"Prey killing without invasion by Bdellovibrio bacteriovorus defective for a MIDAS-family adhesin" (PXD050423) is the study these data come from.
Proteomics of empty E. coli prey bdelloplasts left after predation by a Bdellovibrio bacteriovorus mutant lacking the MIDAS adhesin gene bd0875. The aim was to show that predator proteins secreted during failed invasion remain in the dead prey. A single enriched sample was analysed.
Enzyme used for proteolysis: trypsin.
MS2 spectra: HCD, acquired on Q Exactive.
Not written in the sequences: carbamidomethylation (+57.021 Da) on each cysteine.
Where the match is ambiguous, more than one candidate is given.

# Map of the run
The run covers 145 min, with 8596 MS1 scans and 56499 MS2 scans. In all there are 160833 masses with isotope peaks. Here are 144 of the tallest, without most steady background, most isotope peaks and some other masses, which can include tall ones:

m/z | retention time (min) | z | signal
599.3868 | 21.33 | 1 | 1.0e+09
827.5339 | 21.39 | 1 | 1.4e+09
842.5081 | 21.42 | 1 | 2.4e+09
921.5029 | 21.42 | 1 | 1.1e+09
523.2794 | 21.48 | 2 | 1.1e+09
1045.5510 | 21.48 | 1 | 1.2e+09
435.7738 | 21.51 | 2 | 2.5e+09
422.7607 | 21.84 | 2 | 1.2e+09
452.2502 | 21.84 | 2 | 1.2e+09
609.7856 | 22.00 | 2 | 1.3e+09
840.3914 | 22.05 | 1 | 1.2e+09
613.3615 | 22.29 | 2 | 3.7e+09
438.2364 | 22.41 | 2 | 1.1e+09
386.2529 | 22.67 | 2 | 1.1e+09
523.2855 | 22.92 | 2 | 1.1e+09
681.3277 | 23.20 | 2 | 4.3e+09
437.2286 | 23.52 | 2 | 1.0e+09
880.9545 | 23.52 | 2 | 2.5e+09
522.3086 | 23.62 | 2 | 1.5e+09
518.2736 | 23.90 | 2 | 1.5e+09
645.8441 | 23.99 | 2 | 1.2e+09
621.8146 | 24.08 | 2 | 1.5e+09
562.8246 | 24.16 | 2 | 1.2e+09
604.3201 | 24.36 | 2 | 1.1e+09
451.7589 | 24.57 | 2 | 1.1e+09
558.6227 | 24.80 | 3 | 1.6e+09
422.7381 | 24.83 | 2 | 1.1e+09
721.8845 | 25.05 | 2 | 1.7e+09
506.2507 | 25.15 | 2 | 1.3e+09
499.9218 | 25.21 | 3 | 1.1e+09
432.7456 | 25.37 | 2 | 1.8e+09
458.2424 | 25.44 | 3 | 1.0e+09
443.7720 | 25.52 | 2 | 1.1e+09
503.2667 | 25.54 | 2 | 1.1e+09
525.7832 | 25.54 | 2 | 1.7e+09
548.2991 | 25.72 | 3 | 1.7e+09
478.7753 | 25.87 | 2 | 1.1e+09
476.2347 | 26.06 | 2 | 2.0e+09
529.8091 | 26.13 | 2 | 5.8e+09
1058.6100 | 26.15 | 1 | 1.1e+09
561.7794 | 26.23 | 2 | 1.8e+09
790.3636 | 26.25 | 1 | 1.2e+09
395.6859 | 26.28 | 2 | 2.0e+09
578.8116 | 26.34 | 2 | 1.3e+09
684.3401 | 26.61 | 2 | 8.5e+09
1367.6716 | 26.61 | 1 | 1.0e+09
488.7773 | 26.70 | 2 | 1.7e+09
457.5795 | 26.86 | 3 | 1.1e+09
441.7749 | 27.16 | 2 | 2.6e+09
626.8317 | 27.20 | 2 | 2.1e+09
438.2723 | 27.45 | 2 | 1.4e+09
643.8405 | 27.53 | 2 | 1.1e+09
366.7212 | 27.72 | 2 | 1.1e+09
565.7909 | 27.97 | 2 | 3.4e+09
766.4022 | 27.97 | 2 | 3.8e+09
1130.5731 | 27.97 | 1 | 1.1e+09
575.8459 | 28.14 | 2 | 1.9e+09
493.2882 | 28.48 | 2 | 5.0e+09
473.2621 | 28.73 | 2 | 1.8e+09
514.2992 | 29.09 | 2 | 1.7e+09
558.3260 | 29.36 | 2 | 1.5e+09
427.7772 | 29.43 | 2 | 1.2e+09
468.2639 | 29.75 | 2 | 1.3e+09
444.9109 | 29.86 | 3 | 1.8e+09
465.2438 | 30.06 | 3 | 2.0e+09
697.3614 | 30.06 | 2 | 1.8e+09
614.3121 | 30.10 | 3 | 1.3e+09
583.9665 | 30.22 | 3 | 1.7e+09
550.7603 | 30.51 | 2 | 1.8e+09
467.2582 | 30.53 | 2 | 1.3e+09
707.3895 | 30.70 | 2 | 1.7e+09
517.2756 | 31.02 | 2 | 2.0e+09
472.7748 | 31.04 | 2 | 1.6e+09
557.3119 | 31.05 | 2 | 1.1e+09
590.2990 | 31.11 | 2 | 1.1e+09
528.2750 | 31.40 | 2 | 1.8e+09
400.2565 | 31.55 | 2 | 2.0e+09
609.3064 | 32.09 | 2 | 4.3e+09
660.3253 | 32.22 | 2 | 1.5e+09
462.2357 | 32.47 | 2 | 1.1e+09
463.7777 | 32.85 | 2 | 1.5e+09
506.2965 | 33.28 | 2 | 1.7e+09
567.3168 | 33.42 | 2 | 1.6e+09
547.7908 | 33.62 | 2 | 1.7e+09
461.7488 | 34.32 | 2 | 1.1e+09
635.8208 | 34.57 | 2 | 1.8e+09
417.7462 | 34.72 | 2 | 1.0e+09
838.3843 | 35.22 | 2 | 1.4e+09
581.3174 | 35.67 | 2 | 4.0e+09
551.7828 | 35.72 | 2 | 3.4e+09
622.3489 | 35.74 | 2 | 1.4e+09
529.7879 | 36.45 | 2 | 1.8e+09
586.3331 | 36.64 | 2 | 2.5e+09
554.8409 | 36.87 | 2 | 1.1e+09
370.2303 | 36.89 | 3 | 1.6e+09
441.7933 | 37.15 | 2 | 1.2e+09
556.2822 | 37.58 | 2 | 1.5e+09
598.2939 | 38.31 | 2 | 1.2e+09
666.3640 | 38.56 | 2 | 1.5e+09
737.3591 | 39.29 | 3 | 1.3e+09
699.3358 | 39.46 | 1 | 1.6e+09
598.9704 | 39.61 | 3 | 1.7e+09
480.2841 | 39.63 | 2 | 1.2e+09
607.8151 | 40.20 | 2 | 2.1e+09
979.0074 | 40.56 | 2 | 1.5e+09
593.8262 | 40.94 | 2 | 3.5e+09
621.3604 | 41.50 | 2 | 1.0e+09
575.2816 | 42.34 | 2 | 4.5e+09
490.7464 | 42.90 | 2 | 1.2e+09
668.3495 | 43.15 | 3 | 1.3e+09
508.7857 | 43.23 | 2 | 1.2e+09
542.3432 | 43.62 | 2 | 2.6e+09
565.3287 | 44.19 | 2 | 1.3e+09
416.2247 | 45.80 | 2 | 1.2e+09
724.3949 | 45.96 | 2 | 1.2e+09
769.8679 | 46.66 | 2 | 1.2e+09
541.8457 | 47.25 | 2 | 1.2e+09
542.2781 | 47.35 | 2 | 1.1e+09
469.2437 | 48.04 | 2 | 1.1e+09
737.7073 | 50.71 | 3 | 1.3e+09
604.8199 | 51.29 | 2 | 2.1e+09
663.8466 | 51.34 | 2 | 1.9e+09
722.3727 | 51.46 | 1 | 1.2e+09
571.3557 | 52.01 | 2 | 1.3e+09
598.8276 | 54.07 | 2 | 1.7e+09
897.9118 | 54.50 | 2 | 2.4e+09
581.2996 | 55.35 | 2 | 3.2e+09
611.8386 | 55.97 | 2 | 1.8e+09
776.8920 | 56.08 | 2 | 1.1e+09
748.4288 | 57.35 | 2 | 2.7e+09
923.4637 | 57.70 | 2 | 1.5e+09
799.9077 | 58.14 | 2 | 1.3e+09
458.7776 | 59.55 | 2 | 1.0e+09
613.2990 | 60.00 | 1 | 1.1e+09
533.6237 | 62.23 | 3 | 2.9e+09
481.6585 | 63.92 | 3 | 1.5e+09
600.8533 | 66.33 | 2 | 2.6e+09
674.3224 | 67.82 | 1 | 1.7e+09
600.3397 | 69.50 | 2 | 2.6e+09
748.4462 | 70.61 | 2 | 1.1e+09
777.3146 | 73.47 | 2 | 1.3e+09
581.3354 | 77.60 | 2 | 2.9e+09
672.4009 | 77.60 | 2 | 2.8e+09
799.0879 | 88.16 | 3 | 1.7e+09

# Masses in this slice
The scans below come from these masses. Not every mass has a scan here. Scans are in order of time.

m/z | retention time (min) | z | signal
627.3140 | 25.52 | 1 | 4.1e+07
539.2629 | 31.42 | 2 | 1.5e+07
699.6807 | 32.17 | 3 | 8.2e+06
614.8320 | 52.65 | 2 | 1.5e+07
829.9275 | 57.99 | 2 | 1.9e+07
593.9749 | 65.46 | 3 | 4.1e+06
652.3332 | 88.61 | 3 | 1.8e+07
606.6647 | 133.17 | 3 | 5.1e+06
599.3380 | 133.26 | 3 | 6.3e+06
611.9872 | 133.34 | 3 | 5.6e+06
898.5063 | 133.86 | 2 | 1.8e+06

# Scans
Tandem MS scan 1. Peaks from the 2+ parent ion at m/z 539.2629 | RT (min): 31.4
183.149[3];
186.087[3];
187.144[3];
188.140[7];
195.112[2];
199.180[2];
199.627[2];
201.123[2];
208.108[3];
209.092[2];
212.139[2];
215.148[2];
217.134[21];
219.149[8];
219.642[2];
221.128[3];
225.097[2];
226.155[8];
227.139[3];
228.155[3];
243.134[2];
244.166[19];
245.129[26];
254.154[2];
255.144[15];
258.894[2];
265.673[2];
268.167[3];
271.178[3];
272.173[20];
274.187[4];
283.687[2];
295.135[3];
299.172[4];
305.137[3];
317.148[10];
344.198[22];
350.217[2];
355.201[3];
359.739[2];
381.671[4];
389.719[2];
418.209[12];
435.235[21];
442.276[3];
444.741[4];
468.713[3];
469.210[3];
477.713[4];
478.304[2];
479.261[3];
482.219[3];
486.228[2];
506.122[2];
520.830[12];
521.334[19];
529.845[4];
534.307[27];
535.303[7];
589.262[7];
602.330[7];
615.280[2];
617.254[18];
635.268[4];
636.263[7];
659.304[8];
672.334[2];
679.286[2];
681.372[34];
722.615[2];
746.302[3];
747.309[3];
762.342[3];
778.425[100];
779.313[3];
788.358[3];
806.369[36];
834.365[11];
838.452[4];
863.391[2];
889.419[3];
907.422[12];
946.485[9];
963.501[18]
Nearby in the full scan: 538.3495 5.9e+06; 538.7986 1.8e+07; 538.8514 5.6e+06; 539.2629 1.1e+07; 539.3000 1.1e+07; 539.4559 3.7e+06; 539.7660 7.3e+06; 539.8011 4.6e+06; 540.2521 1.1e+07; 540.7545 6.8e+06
Top hit: GLTFTYEPK with a sodium ion in place of a proton (+21.982 Da) (unlocalised)
Conf.: tentative
Peak labels: 226.155 [y2-H2O] | 227.139 [y2-NH3] | 244.166 [y2] | 254.154 [b3-H2O] | 659.304 [y5] | 788.358 [y6-H2O] | 806.369 [y6] | 834.365 [b7] | 889.419 [y7-H2O] | 907.422 [y7]

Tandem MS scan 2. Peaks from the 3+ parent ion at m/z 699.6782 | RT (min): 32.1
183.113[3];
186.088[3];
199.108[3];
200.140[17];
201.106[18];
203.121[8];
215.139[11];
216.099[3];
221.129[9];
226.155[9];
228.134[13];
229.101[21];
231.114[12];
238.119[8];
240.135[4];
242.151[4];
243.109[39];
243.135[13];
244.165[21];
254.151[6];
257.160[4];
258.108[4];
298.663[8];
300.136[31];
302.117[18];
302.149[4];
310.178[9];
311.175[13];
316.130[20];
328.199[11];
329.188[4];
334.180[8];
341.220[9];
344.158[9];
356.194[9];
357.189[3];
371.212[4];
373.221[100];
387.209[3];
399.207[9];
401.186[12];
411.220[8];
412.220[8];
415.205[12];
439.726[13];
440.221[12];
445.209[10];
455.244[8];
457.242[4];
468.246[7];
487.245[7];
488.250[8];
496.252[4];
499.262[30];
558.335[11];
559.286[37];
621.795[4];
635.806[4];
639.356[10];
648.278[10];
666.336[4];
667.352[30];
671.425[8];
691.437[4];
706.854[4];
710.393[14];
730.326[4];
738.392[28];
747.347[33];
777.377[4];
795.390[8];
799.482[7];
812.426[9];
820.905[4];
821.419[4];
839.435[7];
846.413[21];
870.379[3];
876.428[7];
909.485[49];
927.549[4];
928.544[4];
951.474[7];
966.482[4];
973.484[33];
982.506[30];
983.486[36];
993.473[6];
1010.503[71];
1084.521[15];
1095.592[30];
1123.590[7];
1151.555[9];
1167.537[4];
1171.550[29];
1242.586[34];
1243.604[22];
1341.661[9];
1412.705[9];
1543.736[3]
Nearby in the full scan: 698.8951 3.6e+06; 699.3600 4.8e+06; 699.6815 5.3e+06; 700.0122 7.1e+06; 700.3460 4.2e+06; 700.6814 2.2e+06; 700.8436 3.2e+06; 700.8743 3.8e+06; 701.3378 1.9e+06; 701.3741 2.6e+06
Top hit: GANITPMAVASTHVVCDPTR
Conf.: confident
Peak labels: 242.151 [int AVA] | 243.109 [b3] | 300.136 [int PMA] | 316.130 [y5-NH3++] | 328.199 [a4] | 356.194 [b4] | 373.221 [y3] | 399.207 [int PMAV] | 401.186 [int TPMA] | 415.205 [y7-NH3++] | 440.221 [b5-NH3] | 457.242 [b5] | 488.250 [y4] | 621.795 [y11++] | 648.278 [y5] | 706.854 [y13++] | 730.326 [y6-NH3] | 747.347 [y6] | 820.905 [y15++] | 846.413 [y7] | 983.486 [y8] | 1084.521 [y9] | 1171.550 [y10] | 1242.586 [y11] | 1341.661 [y12] | 1412.705 [y13] | 1543.736 [y14]

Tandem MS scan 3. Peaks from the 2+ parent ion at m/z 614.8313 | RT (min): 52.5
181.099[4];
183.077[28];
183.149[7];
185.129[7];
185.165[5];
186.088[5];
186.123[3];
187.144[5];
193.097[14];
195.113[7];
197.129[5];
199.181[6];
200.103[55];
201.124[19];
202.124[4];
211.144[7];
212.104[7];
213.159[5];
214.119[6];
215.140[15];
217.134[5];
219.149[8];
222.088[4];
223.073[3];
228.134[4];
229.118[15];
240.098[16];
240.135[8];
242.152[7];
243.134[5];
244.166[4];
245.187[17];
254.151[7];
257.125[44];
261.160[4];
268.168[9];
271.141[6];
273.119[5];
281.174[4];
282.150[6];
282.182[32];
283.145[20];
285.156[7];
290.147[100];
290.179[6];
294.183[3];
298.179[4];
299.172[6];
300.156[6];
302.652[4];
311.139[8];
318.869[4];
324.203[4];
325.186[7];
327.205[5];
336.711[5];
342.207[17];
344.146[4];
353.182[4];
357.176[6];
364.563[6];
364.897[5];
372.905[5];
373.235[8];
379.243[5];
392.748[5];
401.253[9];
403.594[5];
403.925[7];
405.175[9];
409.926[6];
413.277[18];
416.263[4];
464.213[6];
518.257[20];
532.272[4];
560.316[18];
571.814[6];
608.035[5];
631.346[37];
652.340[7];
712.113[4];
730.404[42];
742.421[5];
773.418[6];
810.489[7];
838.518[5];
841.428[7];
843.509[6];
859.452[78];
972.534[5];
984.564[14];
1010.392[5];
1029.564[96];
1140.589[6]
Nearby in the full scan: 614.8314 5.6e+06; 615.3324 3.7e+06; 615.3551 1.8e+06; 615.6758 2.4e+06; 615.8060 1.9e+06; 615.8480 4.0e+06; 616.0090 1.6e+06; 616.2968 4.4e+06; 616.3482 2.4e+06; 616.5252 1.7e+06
Top hit: AQGIEVLLDDR
Conf.: confident
Peak labels: 183.077 [b2-NH3] | 185.165 [int VL-CO] | 186.088 [int QG] | 200.103 [b2] | 201.124 [int EV-CO] | 213.159 [int VL] | 215.140 [int IE-CO] | 229.118 [int EV] | 240.098 [b3-NH3] | 243.134 [int IE] | 257.125 [b3] | 273.119 [y2-NH3] | 290.147 [y2] | 299.172 [int QGI] | 300.156 [int GIE] | 344.146 [int LDD] | 353.182 [b4-NH3] | 405.175 [y3] | 518.257 [y4] | 631.346 [y5] | 730.404 [y6] | 859.452 [y7] | 972.534 [y8] | 1029.564 [y9] | 1140.589 [y10-NH3]

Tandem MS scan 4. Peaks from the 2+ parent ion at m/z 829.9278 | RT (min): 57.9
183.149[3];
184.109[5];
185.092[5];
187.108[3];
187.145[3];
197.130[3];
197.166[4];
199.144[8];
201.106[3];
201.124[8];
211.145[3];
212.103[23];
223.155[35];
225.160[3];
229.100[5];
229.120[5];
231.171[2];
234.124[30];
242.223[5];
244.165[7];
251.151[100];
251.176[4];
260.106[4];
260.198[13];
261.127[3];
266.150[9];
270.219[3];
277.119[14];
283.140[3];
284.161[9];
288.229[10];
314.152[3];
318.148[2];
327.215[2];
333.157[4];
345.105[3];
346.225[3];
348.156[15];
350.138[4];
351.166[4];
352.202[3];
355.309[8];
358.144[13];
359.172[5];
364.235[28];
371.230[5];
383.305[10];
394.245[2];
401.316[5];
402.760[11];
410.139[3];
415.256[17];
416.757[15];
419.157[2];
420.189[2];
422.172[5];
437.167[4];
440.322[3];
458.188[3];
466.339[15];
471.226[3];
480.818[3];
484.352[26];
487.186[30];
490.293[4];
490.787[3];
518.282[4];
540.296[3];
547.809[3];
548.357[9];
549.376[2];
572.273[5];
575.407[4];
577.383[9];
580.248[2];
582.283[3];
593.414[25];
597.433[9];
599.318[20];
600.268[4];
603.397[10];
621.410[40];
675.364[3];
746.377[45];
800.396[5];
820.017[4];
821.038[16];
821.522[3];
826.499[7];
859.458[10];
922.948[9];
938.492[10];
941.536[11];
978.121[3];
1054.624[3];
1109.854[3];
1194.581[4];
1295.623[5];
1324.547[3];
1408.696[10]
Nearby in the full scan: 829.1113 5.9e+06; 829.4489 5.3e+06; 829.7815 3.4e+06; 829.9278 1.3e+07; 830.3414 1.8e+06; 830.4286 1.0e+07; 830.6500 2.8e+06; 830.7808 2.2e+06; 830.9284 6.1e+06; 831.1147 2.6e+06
Top hit: LHLTGYDLPMEELK
Conf.: confident
Peak labels: 223.155 [a2] | 251.151 [b2] | 260.198 [y2] | 346.225 [b3-H2O] | 352.202 [int HLT] | 358.144 [int PME] | 364.235 [b3] | 371.230 [y3-H2O] | 437.167 [int TGYD] | 471.226 [int LPME] | 487.186 [int PMEE] | 518.282 [y4] | 600.268 [int PMEEL] | 746.377 [y6] | 800.396 [b7] | 859.458 [y7] | 1194.581 [y10] | 1295.623 [y11] | 1408.696 [y12]

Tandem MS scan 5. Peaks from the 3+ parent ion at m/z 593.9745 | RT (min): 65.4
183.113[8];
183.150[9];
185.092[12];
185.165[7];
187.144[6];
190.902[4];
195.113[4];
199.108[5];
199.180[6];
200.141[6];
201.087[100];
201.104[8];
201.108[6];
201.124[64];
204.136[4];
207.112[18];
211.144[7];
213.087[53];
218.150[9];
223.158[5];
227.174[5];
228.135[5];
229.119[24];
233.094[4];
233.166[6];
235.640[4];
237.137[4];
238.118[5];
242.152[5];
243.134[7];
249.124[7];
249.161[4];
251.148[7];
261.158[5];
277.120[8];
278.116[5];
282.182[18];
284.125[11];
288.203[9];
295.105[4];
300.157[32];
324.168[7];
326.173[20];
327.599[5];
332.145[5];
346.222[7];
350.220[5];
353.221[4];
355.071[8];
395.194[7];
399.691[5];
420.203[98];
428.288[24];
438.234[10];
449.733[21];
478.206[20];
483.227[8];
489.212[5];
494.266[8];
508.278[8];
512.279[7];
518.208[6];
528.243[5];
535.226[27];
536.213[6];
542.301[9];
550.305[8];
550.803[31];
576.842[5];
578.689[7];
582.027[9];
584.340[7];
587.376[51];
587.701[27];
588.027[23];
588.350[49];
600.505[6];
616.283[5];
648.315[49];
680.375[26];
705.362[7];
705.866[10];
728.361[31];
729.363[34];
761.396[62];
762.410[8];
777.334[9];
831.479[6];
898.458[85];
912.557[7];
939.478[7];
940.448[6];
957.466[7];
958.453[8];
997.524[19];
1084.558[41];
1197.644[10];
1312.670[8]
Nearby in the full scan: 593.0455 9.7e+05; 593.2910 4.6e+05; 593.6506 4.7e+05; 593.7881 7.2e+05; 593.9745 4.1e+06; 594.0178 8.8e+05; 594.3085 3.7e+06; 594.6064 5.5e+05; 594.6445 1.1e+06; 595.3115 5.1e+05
Top hit: AEVAPDLSVHLLDGMGR
Conf.: confident
Peak labels: 201.087 [b2] | 284.125 [int APD] | 300.157 [b3] | 324.168 [int SVH] | 326.173 [int PDL] | 350.220 [int VHL] | 420.203 [y4] | 449.733 [y8++] | 518.208 [y5-NH3] | 535.226 [y5] | 648.315 [y6] | 705.362 [y13++] | 705.866 [y13++ M+1] | 761.396 [y7] | 898.458 [y8] | 997.524 [y9] | 1084.558 [y10] | 1197.644 [y11] | 1312.670 [y12]

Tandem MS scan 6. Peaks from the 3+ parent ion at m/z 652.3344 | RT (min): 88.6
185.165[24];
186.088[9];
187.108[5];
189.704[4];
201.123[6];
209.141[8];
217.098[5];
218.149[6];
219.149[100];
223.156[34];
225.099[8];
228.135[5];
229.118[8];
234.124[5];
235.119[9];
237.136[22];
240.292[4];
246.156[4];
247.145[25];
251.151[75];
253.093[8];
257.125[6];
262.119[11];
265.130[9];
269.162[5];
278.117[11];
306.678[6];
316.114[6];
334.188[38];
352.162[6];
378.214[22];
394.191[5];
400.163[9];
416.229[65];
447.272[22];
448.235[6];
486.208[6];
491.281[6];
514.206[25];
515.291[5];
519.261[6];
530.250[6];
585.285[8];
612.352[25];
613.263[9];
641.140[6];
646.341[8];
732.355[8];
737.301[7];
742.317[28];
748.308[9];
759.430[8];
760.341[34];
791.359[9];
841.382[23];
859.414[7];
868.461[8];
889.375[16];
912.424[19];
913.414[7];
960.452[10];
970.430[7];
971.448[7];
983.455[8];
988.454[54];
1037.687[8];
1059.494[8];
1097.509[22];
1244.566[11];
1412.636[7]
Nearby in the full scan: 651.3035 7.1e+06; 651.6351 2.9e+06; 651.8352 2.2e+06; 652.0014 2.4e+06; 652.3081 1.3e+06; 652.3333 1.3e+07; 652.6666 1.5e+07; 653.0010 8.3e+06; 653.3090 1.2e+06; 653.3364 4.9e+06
Top hit: VFNFDHVEVAANPVHLF
Conf.: confident
Peak labels: 219.149 [a2] | 247.145 [b2] | 257.125 [int AAN] | 306.678 [y5++] | 334.188 [int PVH] | 352.162 [int DHV] | 400.163 [int FDH] | 416.229 [y3] | 447.272 [int PVHL] | 514.206 [int NFDH] | 612.352 [y5] | 760.341 [b6] | 859.414 [b7] | 868.461 [y8] | 960.452 [a8] | 988.454 [b8]

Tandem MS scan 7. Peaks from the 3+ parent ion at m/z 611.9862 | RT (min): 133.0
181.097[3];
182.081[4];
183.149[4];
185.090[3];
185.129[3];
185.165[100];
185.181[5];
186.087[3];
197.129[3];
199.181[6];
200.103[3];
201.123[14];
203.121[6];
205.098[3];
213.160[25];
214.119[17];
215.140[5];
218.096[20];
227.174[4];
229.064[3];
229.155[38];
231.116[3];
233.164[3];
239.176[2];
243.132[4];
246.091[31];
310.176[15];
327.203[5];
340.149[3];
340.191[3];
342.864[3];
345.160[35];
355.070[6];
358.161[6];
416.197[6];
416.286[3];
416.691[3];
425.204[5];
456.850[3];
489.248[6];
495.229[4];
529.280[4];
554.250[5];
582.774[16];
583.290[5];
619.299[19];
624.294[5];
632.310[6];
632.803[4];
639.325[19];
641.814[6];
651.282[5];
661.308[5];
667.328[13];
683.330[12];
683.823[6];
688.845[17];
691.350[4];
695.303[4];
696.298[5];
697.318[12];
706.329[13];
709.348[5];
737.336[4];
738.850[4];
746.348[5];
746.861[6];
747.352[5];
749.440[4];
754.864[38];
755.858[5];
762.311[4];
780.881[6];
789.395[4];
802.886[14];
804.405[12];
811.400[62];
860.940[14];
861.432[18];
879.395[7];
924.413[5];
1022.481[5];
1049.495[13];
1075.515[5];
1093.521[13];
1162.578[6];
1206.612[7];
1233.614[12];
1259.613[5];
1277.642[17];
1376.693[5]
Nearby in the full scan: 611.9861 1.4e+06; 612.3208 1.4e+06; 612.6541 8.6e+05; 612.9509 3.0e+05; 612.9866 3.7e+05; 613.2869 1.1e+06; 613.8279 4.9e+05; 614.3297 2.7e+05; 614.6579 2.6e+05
Top hit: IVNMVALAVVEAQTQPL + a calcium ion in place of two protons (+37.947 Da) (site open)
Conf.: fairly confident
Peak labels: 185.165 [a2] | 213.160 [b2] | 229.155 [y2] | 310.176 [b3-NH3] | 327.203 [b3] | 345.160 [int VNM] | 416.197 [int NMVA] | 1022.481 [y9] | 1075.515 [y10-H2O] | 1093.521 [y10] | 1206.612 [y11] | 1277.642 [y12] | 1376.693 [b13]

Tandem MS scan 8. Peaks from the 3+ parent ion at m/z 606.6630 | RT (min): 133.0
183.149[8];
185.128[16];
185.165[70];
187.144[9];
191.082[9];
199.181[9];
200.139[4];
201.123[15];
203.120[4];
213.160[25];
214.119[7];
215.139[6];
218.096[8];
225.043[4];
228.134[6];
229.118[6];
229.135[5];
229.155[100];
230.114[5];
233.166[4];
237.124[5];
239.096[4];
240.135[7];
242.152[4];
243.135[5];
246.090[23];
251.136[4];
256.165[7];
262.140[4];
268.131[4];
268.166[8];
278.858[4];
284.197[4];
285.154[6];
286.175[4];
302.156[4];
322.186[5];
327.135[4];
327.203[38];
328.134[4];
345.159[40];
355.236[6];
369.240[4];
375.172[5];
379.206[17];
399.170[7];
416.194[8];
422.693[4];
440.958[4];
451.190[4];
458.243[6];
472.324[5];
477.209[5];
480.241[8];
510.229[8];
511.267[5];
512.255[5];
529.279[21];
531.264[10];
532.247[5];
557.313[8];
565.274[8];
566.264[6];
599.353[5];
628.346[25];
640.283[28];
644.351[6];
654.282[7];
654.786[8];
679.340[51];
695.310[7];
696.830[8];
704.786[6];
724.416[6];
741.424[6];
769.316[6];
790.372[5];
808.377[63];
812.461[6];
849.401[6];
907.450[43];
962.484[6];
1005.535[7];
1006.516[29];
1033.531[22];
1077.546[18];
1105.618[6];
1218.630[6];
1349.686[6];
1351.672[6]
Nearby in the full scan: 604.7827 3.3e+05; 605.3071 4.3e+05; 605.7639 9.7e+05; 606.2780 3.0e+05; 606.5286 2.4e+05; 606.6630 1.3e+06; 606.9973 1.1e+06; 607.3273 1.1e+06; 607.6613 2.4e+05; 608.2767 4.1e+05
Top hit: unknown

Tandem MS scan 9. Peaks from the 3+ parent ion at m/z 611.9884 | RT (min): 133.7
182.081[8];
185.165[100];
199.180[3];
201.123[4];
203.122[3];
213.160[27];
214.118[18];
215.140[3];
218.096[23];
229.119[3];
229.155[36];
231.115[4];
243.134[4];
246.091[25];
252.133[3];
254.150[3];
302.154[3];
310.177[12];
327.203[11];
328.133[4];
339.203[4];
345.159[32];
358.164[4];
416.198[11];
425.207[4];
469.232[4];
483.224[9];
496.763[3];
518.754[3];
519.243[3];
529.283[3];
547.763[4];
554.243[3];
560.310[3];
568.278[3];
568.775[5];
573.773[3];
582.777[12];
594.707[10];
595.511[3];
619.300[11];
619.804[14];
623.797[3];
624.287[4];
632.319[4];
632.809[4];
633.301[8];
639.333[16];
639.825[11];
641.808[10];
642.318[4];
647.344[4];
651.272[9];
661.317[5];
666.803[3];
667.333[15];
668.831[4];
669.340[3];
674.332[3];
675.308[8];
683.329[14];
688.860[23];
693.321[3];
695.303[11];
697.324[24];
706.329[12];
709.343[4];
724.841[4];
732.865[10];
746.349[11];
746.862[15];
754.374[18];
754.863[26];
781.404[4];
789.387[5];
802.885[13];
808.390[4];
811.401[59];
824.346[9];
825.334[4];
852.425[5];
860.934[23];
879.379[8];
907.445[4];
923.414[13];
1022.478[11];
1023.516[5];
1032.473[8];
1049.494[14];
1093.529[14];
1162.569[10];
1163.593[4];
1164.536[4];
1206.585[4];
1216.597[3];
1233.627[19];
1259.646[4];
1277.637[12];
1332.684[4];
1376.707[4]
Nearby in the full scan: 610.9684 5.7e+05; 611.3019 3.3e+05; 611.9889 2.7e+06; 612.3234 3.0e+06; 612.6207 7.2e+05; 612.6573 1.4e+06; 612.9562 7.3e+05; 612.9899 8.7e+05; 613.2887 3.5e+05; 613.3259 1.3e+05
Same precursor as scan 7. Recurring here: scan 7's b2, b3, b13, y2, y9, y10, y11 and y12.
Top hit: IVNMVALAVVEAQTQPL, carrying a calcium ion in place of two protons (+37.947 Da) at an undetermined site
Conf.: fairly confident
Peak labels: 185.165 [a2] | 213.160 [b2] | 229.155 [y2] | 302.154 [int MVA] | 310.177 [b3-NH3] | 327.203 [b3] | 339.203 [y3-H2O] | 345.159 [int VNM] | 416.198 [int NMVA] | 824.346 [y7] | 923.414 [y8] | 1022.478 [y9] | 1093.529 [y10] | 1206.585 [y11] | 1259.646 [y12-H2O] | 1277.637 [y12] | 1376.707 [b13]

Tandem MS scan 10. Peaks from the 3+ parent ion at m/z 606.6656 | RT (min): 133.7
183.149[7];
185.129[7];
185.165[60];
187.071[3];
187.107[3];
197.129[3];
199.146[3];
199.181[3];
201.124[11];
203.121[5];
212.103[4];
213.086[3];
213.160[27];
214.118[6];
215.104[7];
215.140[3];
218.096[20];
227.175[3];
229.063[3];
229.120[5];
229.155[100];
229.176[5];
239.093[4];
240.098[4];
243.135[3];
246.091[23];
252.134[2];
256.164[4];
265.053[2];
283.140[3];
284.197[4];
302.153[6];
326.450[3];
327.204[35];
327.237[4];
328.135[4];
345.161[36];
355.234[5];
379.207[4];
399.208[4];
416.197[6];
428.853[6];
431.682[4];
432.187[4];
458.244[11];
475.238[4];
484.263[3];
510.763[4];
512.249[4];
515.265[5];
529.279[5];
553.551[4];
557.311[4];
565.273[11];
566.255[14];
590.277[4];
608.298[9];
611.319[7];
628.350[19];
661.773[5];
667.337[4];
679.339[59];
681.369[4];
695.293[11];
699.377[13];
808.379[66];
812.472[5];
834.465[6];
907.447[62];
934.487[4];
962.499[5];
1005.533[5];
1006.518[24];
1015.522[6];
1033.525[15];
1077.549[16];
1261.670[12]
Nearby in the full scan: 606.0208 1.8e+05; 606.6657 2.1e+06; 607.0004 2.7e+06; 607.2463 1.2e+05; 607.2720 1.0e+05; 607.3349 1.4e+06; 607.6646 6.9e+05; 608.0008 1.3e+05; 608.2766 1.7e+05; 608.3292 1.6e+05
Top hit: none found

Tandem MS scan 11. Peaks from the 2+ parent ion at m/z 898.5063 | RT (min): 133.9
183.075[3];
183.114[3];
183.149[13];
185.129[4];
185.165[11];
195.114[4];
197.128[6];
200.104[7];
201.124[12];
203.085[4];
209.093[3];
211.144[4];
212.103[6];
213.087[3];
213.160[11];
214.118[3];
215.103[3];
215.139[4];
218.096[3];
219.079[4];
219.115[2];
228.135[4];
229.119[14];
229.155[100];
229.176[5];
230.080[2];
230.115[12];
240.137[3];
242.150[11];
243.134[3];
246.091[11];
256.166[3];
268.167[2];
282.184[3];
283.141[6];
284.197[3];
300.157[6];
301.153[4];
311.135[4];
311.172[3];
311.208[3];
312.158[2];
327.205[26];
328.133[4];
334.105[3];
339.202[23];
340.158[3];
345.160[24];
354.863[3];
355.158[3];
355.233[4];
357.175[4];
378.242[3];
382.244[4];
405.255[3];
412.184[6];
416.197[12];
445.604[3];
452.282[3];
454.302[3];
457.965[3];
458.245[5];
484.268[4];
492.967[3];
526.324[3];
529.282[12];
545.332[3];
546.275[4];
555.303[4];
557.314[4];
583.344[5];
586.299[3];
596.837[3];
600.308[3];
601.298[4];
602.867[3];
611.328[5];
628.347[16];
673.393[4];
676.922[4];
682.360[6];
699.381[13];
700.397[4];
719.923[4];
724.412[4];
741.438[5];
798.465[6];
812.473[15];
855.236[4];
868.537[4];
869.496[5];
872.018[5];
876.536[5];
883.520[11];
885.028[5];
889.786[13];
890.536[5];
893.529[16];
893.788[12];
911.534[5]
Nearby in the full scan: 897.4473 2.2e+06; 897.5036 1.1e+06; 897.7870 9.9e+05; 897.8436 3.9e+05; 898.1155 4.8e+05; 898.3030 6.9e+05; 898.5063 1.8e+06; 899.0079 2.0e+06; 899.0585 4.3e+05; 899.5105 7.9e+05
Against scan 7, this peptide measures about 37.94 Da lighter. The peaks in common include scan 7's b2, b3 and y2.
Top hit: IVNMVALAVVEAQTQPL
Conf.: confident
Peak labels: 185.165 [a2] | 211.144 [y2-H2O] | 213.160 [b2] | 229.155 [y2] | 256.166 [int ALA] | 283.141 [int AQT-H2O] | 284.197 [int VAL] | 300.157 [int VEA] | 301.153 [int AQT] | 327.205 [b3] | 339.202 [y3-H2O] | 345.160 [int VNM] | 355.233 [int VALA] | 416.197 [int NMVA] | 458.245 [b4] | 557.314 [b5] | 611.328 [b6-NH3] | 628.347 [b6] | 724.412 [b7-NH3] | 741.438 [b7] | 812.473 [b8] | 893.529 [b9-H2O] | 911.534 [b9]

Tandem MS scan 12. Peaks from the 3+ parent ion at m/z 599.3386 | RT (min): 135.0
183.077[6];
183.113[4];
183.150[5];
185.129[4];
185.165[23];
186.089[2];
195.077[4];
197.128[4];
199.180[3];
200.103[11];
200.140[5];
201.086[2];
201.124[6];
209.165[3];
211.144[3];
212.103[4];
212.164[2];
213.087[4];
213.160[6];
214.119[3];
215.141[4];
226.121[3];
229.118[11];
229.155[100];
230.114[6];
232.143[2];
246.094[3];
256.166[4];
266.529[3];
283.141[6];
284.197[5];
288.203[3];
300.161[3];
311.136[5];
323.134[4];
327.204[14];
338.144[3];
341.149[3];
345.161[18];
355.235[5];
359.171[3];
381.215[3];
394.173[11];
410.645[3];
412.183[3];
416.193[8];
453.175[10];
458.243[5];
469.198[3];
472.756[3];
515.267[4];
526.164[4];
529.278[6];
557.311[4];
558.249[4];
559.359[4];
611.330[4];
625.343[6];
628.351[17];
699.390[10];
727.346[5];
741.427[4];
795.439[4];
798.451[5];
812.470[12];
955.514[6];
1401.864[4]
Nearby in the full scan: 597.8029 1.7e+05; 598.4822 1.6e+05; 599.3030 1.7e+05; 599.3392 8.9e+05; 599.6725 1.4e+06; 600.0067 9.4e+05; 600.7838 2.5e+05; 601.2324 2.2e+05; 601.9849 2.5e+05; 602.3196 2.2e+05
The same neutral mass as scan 11, in a different charge state. Recurring here: scan 11's b2, b3, b4, b5, b6, b7, b8 and y2.
Top hit: IVNMVALAVVEAQTQPL
Conf.: confident
Peak labels: 183.077 [int EA-H2O] | 185.129 [int AL] | 185.165 [a2] | 200.103 [int AQ] | 201.086 [int EA] | 201.124 [int VE-CO] | 211.144 [y2-H2O] | 212.103 [int QT-H2O] | 213.160 [b2] | 214.119 [int VN] | 226.121 [int QP] | 229.118 [int VE] | 229.155 [y2] | 230.114 [int QT] | 256.166 [int ALA] | 284.197 [int VAL] | 327.204 [b3] | 345.161 [int VNM] | 355.235 [int VALA] | 416.193 [int NMVA] | 458.243 [b4] | 557.311 [b5] | 628.351 [b6] | 741.427 [b7] | 795.439 [b8-NH3] | 812.470 [b8]

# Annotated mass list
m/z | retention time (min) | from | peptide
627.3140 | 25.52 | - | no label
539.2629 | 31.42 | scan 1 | GLTFTYEPK + a sodium ion in place of a proton (+21.982 Da) (site open) (only a guess)
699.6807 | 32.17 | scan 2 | GANITPMAVASTHVVCDPTR
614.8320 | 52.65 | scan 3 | AQGIEVLLDDR
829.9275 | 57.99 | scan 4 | LHLTGYDLPMEELK
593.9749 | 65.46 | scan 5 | AEVAPDLSVHLLDGMGR
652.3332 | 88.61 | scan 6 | VFNFDHVEVAANPVHLF
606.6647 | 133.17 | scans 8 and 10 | no label
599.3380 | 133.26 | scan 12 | IVNMVALAVVEAQTQPL
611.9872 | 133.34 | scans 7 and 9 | IVNMVALAVVEAQTQPL with a calcium ion in place of two protons (+37.947 Da) (unlocalised)
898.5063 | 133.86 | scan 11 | IVNMVALAVVEAQTQPL